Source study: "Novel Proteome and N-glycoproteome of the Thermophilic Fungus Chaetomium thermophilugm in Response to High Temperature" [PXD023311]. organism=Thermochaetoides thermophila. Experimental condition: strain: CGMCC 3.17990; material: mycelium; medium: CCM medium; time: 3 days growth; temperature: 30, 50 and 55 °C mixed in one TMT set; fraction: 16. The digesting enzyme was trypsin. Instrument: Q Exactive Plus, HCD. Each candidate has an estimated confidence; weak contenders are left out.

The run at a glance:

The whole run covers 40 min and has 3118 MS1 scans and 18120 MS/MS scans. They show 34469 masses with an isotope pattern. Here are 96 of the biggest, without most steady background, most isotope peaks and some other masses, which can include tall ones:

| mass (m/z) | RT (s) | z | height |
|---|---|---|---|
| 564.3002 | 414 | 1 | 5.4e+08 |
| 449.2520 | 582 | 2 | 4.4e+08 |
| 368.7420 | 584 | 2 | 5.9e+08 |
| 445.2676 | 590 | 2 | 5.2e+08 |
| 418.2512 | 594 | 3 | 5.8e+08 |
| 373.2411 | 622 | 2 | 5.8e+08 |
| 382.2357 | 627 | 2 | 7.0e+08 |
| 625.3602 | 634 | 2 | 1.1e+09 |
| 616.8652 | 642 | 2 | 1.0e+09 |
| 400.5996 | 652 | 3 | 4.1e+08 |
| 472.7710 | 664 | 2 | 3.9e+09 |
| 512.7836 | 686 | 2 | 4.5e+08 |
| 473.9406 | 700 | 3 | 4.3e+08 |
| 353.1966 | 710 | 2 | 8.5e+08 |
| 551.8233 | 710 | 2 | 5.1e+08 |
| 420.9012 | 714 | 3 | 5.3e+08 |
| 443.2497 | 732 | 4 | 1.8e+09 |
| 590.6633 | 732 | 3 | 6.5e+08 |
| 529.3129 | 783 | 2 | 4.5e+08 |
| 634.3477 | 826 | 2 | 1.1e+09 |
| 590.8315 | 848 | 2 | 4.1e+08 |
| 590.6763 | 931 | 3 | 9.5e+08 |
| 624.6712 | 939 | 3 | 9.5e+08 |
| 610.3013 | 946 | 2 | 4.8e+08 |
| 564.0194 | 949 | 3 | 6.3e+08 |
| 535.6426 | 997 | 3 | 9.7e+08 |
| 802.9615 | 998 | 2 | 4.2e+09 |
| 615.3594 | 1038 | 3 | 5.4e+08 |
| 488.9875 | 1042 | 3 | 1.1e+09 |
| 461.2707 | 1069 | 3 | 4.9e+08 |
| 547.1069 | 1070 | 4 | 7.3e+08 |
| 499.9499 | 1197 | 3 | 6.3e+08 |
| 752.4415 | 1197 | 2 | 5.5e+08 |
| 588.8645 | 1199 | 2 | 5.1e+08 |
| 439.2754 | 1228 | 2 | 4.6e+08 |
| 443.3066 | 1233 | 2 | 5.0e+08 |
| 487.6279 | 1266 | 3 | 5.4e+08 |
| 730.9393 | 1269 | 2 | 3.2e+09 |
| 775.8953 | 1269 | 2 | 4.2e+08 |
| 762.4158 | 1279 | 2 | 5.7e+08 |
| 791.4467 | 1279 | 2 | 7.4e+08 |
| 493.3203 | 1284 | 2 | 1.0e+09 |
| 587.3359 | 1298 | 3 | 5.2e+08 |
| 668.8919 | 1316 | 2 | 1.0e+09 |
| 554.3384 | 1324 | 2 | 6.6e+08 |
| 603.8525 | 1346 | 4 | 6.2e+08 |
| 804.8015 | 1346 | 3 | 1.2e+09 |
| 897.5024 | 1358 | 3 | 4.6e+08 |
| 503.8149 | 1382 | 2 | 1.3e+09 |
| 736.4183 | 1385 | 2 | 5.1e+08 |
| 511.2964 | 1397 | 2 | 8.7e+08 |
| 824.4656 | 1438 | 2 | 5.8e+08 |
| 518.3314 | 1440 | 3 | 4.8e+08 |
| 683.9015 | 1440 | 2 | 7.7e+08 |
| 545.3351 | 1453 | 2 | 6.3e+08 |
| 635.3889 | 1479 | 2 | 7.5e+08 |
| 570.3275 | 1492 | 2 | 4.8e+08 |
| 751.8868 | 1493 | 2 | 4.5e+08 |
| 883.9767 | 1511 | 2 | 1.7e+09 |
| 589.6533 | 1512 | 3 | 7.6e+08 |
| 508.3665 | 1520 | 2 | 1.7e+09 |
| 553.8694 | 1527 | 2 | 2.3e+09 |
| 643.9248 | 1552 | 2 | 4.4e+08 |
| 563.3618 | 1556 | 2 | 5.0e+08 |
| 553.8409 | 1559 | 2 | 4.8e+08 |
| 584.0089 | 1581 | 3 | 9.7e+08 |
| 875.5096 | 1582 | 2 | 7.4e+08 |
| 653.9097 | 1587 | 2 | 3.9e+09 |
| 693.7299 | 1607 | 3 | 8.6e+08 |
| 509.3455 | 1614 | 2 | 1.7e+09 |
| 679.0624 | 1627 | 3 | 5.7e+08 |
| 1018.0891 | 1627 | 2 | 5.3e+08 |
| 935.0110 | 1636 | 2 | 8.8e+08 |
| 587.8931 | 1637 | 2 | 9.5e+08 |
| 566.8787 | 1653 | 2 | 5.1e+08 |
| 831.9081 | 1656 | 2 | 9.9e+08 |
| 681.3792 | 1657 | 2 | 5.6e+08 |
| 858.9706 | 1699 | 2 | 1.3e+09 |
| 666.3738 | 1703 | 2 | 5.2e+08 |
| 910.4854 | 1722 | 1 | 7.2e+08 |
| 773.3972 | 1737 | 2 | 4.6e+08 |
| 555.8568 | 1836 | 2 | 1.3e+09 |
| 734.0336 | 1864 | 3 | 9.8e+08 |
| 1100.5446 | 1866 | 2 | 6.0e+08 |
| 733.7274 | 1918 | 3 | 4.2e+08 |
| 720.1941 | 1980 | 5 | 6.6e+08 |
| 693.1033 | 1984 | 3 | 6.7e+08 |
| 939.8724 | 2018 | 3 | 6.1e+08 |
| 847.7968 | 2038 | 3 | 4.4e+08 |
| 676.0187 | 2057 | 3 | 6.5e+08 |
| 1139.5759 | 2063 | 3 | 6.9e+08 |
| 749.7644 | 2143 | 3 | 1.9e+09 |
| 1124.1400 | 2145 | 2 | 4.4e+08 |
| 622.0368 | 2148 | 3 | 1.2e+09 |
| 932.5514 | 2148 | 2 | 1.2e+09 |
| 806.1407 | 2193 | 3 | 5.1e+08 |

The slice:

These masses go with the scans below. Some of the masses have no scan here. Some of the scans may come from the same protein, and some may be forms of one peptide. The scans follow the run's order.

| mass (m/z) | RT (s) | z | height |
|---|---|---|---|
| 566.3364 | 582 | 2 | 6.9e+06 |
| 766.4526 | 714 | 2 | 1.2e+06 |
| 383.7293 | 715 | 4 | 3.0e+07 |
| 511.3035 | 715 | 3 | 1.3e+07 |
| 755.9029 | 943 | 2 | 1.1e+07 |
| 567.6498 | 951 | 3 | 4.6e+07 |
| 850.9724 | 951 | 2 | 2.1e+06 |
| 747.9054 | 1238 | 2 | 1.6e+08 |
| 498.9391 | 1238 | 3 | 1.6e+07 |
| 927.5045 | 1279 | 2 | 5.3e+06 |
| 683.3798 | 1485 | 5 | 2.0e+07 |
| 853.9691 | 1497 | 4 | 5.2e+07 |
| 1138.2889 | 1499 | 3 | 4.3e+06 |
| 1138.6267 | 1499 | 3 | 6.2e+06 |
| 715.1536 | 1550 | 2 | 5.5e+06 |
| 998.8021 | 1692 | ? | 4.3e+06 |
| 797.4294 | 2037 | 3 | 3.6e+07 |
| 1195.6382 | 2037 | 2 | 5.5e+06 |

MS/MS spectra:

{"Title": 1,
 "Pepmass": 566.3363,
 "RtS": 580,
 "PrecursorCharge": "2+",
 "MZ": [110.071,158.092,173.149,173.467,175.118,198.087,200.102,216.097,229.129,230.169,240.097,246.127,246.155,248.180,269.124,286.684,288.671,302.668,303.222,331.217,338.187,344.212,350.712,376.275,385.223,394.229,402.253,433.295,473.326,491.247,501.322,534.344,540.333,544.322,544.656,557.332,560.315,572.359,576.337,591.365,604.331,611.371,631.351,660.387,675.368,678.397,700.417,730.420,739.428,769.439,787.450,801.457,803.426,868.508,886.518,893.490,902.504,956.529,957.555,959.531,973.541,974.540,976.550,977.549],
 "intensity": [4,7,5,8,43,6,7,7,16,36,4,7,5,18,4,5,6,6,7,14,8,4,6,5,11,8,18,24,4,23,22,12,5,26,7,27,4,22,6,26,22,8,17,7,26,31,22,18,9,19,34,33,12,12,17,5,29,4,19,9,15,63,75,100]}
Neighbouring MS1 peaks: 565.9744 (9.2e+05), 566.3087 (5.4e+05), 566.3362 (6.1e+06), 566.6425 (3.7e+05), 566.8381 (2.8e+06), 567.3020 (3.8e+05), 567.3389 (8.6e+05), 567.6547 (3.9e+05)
Fragment ions:
175.12 y1 +R
246.16 y2 +A
560.32 y5 +QSV
631.35 y6 +A
730.42 y7 +V
801.46 y8 +A
331.22 b1 +(+229.16)-T
402.25 b2 +A
501.32 b3 +V
572.36 b4 +A
700.42 b5 +Q
787.45 b6 +S
886.52 b7 +V
957.56 b8 +A
158.09 y1-NH3
229.13 y2-NH3
769.44 b6-H2O
868.51 b7-H2O
303.22 a1
473.33 a3
557.33 precursor-H2O++
230.17 tag ion
What it could be:
1. (+229.16)-TAVAQSVAR (confidence 99%)
Looks chimeric with: (+229.16)-NM(+15.99)IAQSQSGTGK(+229.16), 3+, precursor 565.97. Ions: y1 376.28, y2 433.30, b2 491.25, y3 534.34, y4 591.37, b3 604.33, b4 675.37, y5 678.40, b5 803.43, y7 893.49

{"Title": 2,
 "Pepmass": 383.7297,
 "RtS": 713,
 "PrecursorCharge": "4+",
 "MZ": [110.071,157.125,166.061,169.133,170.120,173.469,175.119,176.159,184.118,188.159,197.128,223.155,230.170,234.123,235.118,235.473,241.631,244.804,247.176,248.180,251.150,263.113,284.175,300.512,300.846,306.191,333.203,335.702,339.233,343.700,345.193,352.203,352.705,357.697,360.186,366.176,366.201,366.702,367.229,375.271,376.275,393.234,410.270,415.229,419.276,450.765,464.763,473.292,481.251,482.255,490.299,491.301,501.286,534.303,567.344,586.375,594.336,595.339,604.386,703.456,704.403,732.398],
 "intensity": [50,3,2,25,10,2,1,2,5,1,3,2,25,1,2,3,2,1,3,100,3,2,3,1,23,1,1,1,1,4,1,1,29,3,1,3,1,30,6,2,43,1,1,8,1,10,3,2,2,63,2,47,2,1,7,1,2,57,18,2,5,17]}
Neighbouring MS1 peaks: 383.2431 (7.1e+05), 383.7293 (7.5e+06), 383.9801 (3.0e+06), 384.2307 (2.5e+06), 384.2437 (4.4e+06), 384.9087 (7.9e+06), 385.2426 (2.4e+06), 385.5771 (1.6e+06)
Fragment ions:
376.28 y1 +K(+229.16)
491.30 y2 +D
604.39 y3 +I
703.46 y4 +V
367.23 b1 +(+229.16)-H
184.12 b1++
482.26 b2 +D
241.63 b2++
595.34 b3 +I
732.40 b4 +H
366.70 b4++
244.80 b4+++
415.23 b5++ +P
464.76 b6++ +V
473.29 y2-H2O
586.38 y3-H2O
357.70 b4-H2O++
339.23 a1
567.34 a3
704.40 a4
169.13 int(PV-CO)
197.13 int(PV)
223.16 int(IH-CO)
235.12 int(HP)
251.15 int(IH)
366.18 int(DIH)
110.07 immonium H
230.17 tag ion
What it could be:
1. (+229.16)-HDIHPVIDK(+229.16) (confidence 99%)

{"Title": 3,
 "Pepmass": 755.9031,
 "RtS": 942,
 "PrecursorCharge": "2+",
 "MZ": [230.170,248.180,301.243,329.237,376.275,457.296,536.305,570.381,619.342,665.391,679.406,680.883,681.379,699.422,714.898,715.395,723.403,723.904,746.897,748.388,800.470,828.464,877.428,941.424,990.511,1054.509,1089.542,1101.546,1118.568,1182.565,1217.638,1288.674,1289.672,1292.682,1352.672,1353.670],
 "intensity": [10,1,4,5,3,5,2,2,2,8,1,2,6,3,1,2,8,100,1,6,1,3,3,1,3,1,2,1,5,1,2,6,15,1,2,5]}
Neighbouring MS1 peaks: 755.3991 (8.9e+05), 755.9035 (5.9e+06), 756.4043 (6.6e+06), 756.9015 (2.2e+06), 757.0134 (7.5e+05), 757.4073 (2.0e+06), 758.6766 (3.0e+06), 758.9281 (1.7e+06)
Fragment ions:
376.28 y1 +K(+229.16)
536.31 y2 +C(+57.02)
941.42 y5 +EEM(+15.99)
1054.51 y6 +L
1182.57 y7 +Q
329.24 b1 +(+229.16)-V
457.30 b2 +Q
570.38 b3 +L
699.42 b4 +E
828.46 b5 +E
619.34 y3-CH4SO
748.39 y4-CH4SO
877.43 y5-CH4SO
990.51 y6-CH4SO
1118.57 y7-CH4SO
301.24 a1
800.47 a5
723.90 precursor-CH4SO++
746.90 precursor-H2O++
230.17 tag ion
What it could be:
1. (+229.16)-VQLEEM(+15.99)C(+57.02)K(+229.16) (confidence 90%)

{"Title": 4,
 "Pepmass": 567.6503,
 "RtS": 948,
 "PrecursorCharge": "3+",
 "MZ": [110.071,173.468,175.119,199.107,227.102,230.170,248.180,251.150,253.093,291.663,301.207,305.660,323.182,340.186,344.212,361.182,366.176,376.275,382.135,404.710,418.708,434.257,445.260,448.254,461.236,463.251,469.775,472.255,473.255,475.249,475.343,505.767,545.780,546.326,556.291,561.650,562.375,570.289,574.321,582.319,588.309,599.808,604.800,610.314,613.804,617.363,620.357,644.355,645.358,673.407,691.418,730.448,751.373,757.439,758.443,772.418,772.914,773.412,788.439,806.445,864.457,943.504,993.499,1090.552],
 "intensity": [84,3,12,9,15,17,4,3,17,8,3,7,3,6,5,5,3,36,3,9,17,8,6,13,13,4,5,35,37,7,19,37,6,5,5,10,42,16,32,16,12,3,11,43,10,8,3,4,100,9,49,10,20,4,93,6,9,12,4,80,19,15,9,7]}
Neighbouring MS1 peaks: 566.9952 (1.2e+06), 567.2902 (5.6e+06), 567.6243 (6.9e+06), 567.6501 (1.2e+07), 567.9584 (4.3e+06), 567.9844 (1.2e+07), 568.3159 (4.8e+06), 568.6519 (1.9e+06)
Fragment ions:
376.28 y1 +K(+229.16)
475.34 y2 +V
562.38 y3 +S
691.42 y4 +E
806.45 y5 +D
943.50 y6 +H
472.26 y6++
301.21 b1 +(+229.16)-A
461.24 b2 +C(+57.02)
574.32 b3 +L
645.36 b4 +A
758.44 b5 +L
448.25 b6++ +H
505.77 b7++ +D
570.29 b8++ +E
613.80 b9++ +S
673.41 y4-H2O
788.44 y5-H2O
463.25 y6-H2O++
604.80 b9-H2O++
546.33 a3
617.36 a4
730.45 a5
561.65 precursor-H2O+++
251.15 int(LH)
253.09 int(HD)
366.18 int(LHD)
382.14 int(HDE)
110.07 immonium H
230.17 tag ion
What it could be:
1. (+229.16)-AC(+57.02)LALHDESVK(+229.16) (confidence 99%)

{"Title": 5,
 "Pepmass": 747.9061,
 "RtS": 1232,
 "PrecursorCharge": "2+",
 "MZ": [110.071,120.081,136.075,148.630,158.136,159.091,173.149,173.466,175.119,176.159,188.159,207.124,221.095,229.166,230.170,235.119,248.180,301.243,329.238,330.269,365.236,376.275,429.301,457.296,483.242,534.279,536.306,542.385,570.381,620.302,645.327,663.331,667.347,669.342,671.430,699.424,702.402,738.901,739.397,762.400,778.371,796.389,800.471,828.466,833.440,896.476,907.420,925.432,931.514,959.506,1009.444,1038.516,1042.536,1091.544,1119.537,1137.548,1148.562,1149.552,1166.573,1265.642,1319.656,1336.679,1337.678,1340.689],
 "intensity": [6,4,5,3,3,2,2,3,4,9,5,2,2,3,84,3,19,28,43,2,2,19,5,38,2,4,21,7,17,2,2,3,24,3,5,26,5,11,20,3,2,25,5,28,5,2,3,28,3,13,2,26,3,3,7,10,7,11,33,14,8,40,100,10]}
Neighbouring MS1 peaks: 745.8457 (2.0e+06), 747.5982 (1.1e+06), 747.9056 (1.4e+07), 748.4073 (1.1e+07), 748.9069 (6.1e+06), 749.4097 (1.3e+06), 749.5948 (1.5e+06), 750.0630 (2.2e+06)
Compared with scan 3, this peptide measures about 15.99 Da lighter. Shared peaks include that scan's b1, b2, b3, b4, b5, y1 and y2. Moved by the same mass: that scan's y5 to 925.43, y6 to 1038.52, y7 to 1166.57.
Fragment ions:
376.28 y1 +K(+229.16)
536.31 y2 +C(+57.02)
667.35 y3 +M
796.39 y4 +E
925.43 y5 +E
1038.52 y6 +L
1166.57 y7 +Q
329.24 b1 +(+229.16)-V
457.30 b2 +Q
570.38 b3 +L
699.42 b4 +E
828.47 b5 +E
959.51 b6 +M
1119.54 b7 +C(+57.02)
778.37 y4-H2O
907.42 y5-H2O
1148.56 y7-H2O
1149.55 y7-NH3
301.24 a1
429.30 a2
542.39 a3
671.43 a4
800.47 a5
931.51 a6
1091.54 a7
738.90 precursor-H2O++
739.40 precursor-NH3++
230.17 tag ion
What it could be:
1. (+229.16)-VQLEEMC(+57.02)K(+229.16) (confidence 99%)

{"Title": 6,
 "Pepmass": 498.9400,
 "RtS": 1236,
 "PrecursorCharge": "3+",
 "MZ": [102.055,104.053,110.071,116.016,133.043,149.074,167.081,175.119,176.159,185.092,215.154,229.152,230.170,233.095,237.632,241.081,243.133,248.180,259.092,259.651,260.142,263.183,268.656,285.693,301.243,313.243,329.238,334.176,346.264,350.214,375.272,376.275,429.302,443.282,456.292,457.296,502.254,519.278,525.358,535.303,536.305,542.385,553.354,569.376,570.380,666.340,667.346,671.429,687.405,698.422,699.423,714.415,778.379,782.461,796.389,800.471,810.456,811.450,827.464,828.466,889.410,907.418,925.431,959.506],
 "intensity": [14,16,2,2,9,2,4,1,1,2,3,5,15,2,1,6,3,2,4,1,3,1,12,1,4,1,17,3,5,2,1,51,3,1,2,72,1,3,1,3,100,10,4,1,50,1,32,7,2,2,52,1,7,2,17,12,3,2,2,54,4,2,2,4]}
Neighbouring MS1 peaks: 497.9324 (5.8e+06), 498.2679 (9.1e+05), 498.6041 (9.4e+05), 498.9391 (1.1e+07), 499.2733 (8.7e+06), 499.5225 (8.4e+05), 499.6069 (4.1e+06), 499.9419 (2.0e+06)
Same neutral mass as scan 5, at another charge and at about the same time. The peaks in common include that scan's b4, b5, b6, y1, y2, y3, y4 and y5.
Fragment ions:
376.28 y1 +K(+229.16)
536.31 y2 +C(+57.02)
268.66 y2++
667.35 y3 +M
334.18 y3++
796.39 y4 +E
925.43 y5 +E
329.24 b1 +(+229.16)-V
457.30 b2 +Q
570.38 b3 +L
699.42 b4 +E
828.47 b5 +E
959.51 b6 +M
519.28 y2-NH3
260.14 y2-NH3++
778.38 y4-H2O
907.42 y5-H2O
553.35 b3-NH3
810.46 b5-H2O
301.24 a1
429.30 a2
542.39 a3
671.43 a4
800.47 a5
241.08 int(EE-H2O)
243.13 int(LE)
259.09 int(EE)
102.06 immonium E
104.05 immonium M
133.04 immonium C(cam)
230.17 tag ion
What it could be:
1. (+229.16)-VQLEEMC(+57.02)K(+229.16) (confidence 99%)

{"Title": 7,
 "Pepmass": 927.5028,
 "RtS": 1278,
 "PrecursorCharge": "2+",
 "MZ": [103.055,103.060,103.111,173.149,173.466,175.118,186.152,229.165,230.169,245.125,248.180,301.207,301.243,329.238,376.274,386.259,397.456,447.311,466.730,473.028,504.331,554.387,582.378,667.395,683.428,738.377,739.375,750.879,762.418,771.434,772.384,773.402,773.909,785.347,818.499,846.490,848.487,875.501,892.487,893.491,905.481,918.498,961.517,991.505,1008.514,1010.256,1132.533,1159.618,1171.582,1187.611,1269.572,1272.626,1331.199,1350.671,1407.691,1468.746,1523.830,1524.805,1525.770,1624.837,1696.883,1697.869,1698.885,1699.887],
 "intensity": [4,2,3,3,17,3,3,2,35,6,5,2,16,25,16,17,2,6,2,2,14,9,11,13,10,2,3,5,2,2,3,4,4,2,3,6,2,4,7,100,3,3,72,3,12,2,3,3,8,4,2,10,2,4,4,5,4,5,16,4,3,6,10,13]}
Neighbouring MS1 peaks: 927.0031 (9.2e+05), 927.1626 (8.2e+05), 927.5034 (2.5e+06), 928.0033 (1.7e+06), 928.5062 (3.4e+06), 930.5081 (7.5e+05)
Fragment ions:
376.27 y1 +K(+229.16)
447.31 y2 +A
504.33 y3 +G
667.40 y4 +Y
893.49 y6 +PE
1008.51 y7 +D
1171.58 y8 +Y
1272.63 y9 +T
1468.75 y11 +PV
1525.77 y12 +G
329.24 b1 +(+229.16)-V
386.26 b2 +G
582.38 b4 +PV
683.43 b5 +T
846.49 b6 +Y
961.52 b7 +D
1187.61 b9 +PE
1350.67 b10 +Y
1407.69 b11 +G
301.24 a1
554.39 a4
818.50 a6
1159.62 a9
918.50 precursor-H2O++
230.17 tag ion
What it could be:
1. (+229.16)-VGPVTYDPEYGAK(+229.16) (confidence 99%)

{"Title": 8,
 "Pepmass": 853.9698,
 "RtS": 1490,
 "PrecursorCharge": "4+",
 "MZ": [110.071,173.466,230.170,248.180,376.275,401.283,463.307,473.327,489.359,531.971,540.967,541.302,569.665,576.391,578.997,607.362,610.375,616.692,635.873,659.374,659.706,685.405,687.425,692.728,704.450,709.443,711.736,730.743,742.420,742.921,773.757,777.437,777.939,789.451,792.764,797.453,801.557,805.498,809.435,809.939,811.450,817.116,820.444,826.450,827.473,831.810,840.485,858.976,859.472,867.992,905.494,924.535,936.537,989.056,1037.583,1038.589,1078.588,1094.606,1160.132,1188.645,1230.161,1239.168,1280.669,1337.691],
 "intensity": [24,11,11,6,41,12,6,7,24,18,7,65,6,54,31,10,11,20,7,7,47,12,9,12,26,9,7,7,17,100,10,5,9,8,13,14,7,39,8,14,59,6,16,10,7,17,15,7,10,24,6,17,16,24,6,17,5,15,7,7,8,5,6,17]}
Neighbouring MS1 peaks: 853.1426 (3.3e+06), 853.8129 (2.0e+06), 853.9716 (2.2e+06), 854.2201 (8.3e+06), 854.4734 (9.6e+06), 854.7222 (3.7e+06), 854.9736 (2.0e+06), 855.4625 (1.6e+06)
Fragment ions:
376.28 y1 +K(+229.16)
489.36 y2 +L
576.39 y3 +S
704.45 y4 +Q
805.50 y5 +T
936.54 y6 +M
1037.58 y7 +T
1094.61 y8 +G
1280.67 y10 +GE
1337.69 y11 +G
801.56 b3 +(+229.16)-K(+229.16)LT
401.28 b3++
607.36 b7++
635.87 b8++ +G
685.41 b9++ +V
742.92 b10++ +D
811.45 b11++ +H
541.30 b11+++
867.99 b12++ +I
579.00 b12+++
924.54 b13++ +I
616.69 b13+++
989.06 b14++ +E
659.71 b14+++
1038.59 b15++ +V
692.73 b15+++
711.74 b16+++ +G
730.74 b17+++ +G
1160.13 b18++ +E
773.76 b18+++
1188.65 b19++ +G
792.76 b19+++
1239.17 b20++ +T
826.45 b20+++
687.43 y4-NH3
859.47 b12-NH3++
1230.16 b20-H2O++
110.07 immonium H
230.17 tag ion
What it could be:
1. (+229.16)-K(+229.16)LTPGEEGVDHIIEVGGEGTMTQSLK(+229.16) (confidence 99%)

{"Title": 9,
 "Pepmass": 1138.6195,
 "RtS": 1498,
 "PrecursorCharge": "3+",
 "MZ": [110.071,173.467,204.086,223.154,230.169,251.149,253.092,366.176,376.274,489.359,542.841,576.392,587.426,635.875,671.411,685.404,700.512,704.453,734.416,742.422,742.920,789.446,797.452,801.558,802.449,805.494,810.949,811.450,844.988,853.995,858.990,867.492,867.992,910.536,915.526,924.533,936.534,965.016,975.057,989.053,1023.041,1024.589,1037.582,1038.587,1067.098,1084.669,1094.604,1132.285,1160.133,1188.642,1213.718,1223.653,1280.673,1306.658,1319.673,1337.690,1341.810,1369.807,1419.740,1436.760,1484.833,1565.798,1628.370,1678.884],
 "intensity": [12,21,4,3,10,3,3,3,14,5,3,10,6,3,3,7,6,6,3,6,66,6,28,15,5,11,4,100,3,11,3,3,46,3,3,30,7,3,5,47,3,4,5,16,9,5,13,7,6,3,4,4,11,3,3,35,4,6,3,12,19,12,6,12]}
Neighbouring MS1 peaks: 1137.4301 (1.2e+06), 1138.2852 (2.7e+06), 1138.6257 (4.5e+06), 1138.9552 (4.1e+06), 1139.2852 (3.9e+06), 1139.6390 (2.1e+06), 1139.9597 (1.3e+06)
Fragment ions:
376.27 y1 +K(+229.16)
489.36 y2 +L
576.39 y3 +S
704.45 y4 +Q
805.49 y5 +T
936.53 y6 +M
1037.58 y7 +T
1094.60 y8 +G
1223.65 y9 +E
1280.67 y10 +G
1337.69 y11 +G
1436.76 y12 +V
1565.80 y13 +E
1678.88 y14 +I
965.02 y16++ +HI
1306.66 y23++
587.43 b1 +(+229.16)-K(+229.16)
700.51 b2 +L
801.56 b3 +T
1084.67 b6 +PGE
542.84 b6++
1213.72 b7 +E
635.88 b8++ +G
1369.81 b9 +V
685.40 b9++
1484.83 b10 +D
742.92 b10++
811.45 b11++ +H
867.99 b12++ +I
924.53 b13++ +I
989.05 b14++ +E
1038.59 b15++ +V
1067.10 b16++ +G
1160.13 b18++ +GE
1188.64 b19++ +G
1319.67 y11-H2O
1419.74 y12-NH3
802.45 b11-H2O++
858.99 b12-H2O++
915.53 b13-H2O++
1341.81 a9
1132.29 precursor-H2O+++
223.15 int(HI-CO)
251.15 int(HI)
253.09 int(DH)
366.18 int(DHI)
110.07 immonium H
230.17 tag ion
What it could be:
1. (+229.16)-K(+229.16)LTPGEEGVDHIIEVGGEGTMTQSLK(+229.16) via the M+1 peak (confidence 99%)

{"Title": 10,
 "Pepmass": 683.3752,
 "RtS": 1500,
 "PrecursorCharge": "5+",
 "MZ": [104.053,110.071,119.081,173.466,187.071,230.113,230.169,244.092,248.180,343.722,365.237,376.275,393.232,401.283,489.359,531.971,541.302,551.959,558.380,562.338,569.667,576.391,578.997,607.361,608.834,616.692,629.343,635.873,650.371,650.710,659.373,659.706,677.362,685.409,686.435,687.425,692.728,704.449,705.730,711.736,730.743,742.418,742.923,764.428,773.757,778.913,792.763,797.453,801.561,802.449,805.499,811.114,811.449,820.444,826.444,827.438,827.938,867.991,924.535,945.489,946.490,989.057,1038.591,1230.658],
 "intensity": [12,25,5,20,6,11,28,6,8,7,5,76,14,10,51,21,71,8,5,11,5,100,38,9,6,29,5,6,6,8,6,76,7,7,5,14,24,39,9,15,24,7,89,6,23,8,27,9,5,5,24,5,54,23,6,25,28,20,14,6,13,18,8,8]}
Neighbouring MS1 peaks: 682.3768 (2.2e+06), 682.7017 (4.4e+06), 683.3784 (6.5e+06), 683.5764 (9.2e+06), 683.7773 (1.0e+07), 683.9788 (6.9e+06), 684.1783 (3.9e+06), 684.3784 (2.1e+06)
Same neutral mass as scan 8, at another charge and at about the same time. Recurring here: that scan's b18+++, b19+++, b20+++, y1, y2, y3, y4 and y5.
Fragment ions:
376.28 y1 +K(+229.16)
489.36 y2 +L
576.39 y3 +S
704.45 y4 +Q
805.50 y5 +T
801.56 b3 +(+229.16)-K(+229.16)LT
401.28 b3++
607.36 b7++
635.87 b8++ +G
685.41 b9++ +V
742.92 b10++ +D
811.45 b11++ +H
541.30 b11+++
867.99 b12++ +I
579.00 b12+++
924.54 b13++ +I
616.69 b13+++
989.06 b14++ +E
659.71 b14+++
1038.59 b15++ +V
692.73 b15+++
711.74 b16+++ +G
730.74 b17+++ +G
773.76 b18+++ +E
792.76 b19+++ +G
826.44 b20+++ +T
946.49 b23+++ +MTQ
558.38 y3-H2O
686.44 y4-H2O
687.43 y4-NH3
343.72 y4-H2O++
802.45 b11-H2O++
1230.66 b20-NH3++
187.07 int(GE)
230.11 int(TQ)
244.09 int(GGE)
104.05 immonium M
110.07 immonium H
230.17 tag ion
What it could be:
1. (+229.16)-K(+229.16)LTPGEEGVDHIIEVGGEGTMTQSLK(+229.16) (confidence 99%)

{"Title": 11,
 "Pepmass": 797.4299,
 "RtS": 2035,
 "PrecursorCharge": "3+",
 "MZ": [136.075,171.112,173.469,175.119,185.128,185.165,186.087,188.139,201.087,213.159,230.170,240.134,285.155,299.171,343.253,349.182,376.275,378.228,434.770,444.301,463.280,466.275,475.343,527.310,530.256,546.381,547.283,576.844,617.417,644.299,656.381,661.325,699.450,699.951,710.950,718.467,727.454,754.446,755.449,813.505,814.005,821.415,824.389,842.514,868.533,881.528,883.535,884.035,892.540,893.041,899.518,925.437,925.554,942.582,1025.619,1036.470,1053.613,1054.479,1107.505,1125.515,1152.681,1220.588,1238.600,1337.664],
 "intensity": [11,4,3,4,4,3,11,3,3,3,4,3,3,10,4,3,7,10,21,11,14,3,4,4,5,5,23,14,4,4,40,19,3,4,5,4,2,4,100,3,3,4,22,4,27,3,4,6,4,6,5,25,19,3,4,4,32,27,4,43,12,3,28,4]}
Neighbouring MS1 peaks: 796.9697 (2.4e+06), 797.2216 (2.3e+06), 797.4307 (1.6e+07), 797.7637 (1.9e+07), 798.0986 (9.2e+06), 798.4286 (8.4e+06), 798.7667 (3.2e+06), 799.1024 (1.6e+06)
Fragment ions:
175.12 y1 +R
349.18 y3 +SS
547.28 y5 +PT
661.33 y6 +N
824.39 y7 +Y
925.44 y8 +T
1054.48 y9 +E
1125.52 y10 +A
1238.60 y11 +I
1337.66 y12 +V
343.25 b1 +(+229.16)-L
444.30 b2 +T
656.38 b4 +PD
755.45 b5 +V
868.53 b6 +L
925.55 b7 +G
1053.61 b8 +Q
1152.68 b9 +V
530.26 y5-NH3
644.30 y6-NH3
1036.47 y9-H2O
1107.51 y10-H2O
1220.59 y11-H2O
727.45 a5
1025.62 a8
171.11 int(LG)
185.13 int(IA)
185.17 int(VL-CO)
186.09 int(GQ)
201.09 int(AE)
213.16 int(VL)
285.16 int(GQV)
299.17 int(LGQ)
136.08 immonium Y
230.17 tag ion
What it could be:
1. (+229.16)-LTPDVLGQVIAETYNPTSSR (confidence 99%)

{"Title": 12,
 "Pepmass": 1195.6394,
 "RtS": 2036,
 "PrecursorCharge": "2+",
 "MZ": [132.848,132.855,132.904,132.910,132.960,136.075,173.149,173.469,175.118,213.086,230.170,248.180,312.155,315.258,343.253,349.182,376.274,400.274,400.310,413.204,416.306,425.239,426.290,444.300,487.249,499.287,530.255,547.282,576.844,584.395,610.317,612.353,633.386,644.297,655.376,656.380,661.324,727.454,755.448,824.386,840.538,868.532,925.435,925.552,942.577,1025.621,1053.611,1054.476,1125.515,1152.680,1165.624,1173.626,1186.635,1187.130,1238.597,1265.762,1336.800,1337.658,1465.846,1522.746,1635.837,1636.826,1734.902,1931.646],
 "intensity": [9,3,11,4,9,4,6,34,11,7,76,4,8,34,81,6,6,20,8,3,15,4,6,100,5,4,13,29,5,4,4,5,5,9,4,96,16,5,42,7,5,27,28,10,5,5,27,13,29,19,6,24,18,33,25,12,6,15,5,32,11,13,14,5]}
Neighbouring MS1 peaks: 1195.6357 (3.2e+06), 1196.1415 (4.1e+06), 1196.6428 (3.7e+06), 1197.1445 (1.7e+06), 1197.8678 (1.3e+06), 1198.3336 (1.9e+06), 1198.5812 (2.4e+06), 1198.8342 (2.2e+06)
The same neutral mass as scan 11, in a different charge state and at about the same time. Recurring here: that scan's y5, y6, y7, y8, y9, y10, y11 and y12.
Fragment ions:
175.12 y1 +R
349.18 y3 +SS
547.28 y5 +PT
661.32 y6 +N
824.39 y7 +Y
925.44 y8 +T
1054.48 y9 +E
1125.52 y10 +A
1238.60 y11 +I
1337.66 y12 +V
1522.75 y14 +GQ
1635.84 y15 +L
1734.90 y16 +V
343.25 b1 +(+229.16)-L
444.30 b2 +T
656.38 b4 +PD
755.45 b5 +V
868.53 b6 +L
925.55 b7 +G
1053.61 b8 +Q
1152.68 b9 +V
1265.76 b10 +I
1336.80 b11 +A
1465.85 b12 +E
530.26 y5-NH3
644.30 y6-NH3
426.29 b2-H2O
315.26 a1
416.31 a2
727.45 a5
840.54 a6
1025.62 a8
1186.64 precursor-H2O++
1187.13 precursor-NH3++
213.09 int(PD)
312.16 int(PDV)
413.20 int(TPDV)
425.24 int(PDVL)
610.32 int(PDVLGQ)
136.08 immonium Y
230.17 tag ion
What it could be:
1. (+229.16)-LTPDVLGQVIAETYNPTSSR (confidence 99%)

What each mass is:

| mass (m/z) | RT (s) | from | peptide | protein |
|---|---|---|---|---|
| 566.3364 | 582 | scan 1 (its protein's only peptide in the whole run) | (+229.16)-TAVAQSVAR | Peroxisomal ATPase PEX1 (G0SCH3) (rests on one peptide) |
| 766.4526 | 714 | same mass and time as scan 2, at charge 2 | (+229.16)-HDIHPVIDK(+229.16) | Alcohol dehydrogenase-like protein (G0SB93) |
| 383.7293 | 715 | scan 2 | (+229.16)-HDIHPVIDK(+229.16) | Alcohol dehydrogenase-like protein (G0SB93) |
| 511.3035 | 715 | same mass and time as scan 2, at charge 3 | (+229.16)-HDIHPVIDK(+229.16) | Alcohol dehydrogenase-like protein (G0SB93) |
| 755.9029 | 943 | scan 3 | (+229.16)-VQLEEM(+15.99)C(+57.02)K(+229.16) | Alcohol dehydrogenase-like protein (G0SB93) |
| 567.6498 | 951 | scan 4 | (+229.16)-AC(+57.02)LALHDESVK(+229.16) | 26S proteasome regulatory subunit-like protein (G0S2A0) |
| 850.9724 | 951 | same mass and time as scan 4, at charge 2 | (+229.16)-AC(+57.02)LALHDESVK(+229.16) | 26S proteasome regulatory subunit-like protein (G0S2A0) |
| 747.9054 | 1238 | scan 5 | (+229.16)-VQLEEMC(+57.02)K(+229.16) | Alcohol dehydrogenase-like protein (G0SB93) |
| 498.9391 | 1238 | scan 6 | (+229.16)-VQLEEMC(+57.02)K(+229.16) | Alcohol dehydrogenase-like protein (G0SB93) |
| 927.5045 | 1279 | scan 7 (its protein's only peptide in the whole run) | (+229.16)-VGPVTYDPEYGAK(+229.16) | chitinase (G0S0M3) (rests on one peptide) |
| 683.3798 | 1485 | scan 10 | (+229.16)-K(+229.16)LTPGEEGVDHIIEVGGEGTMTQSLK(+229.16) | Alcohol dehydrogenase-like protein (G0SB93) |
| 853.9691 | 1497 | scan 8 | (+229.16)-K(+229.16)LTPGEEGVDHIIEVGGEGTMTQSLK(+229.16) | Alcohol dehydrogenase-like protein (G0SB93) |
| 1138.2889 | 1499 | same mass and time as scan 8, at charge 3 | (+229.16)-K(+229.16)LTPGEEGVDHIIEVGGEGTMTQSLK(+229.16) | Alcohol dehydrogenase-like protein (G0SB93) |
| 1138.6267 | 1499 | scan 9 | (+229.16)-K(+229.16)LTPGEEGVDHIIEVGGEGTMTQSLK(+229.16) via the M+1 peak | Alcohol dehydrogenase-like protein (G0SB93) |
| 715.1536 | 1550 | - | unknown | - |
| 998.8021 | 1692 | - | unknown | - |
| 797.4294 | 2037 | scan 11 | (+229.16)-LTPDVLGQVIAETYNPTSSR | 26S proteasome regulatory subunit-like protein (G0S2A0) |
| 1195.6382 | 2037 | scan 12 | (+229.16)-LTPDVLGQVIAETYNPTSSR | 26S proteasome regulatory subunit-like protein (G0S2A0) |

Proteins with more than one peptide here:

- Scans 2, 3, 5, 6, 8, 9 and 10: 3 peptides of Alcohol dehydrogenase-like protein (CTHT_0049370, G0SB93, Chaetomium thermophilum). These scans cover residues 230-255, 297-304 and 309-317 of its 346 residues.
- Scans 4, 11 and 12: 2 peptides of 26S proteasome regulatory subunit-like protein (CTHT_0016490, G0S2A0, Chaetomium thermophilum). These scans cover residues 121-140 and 517-527 of its 574 residues.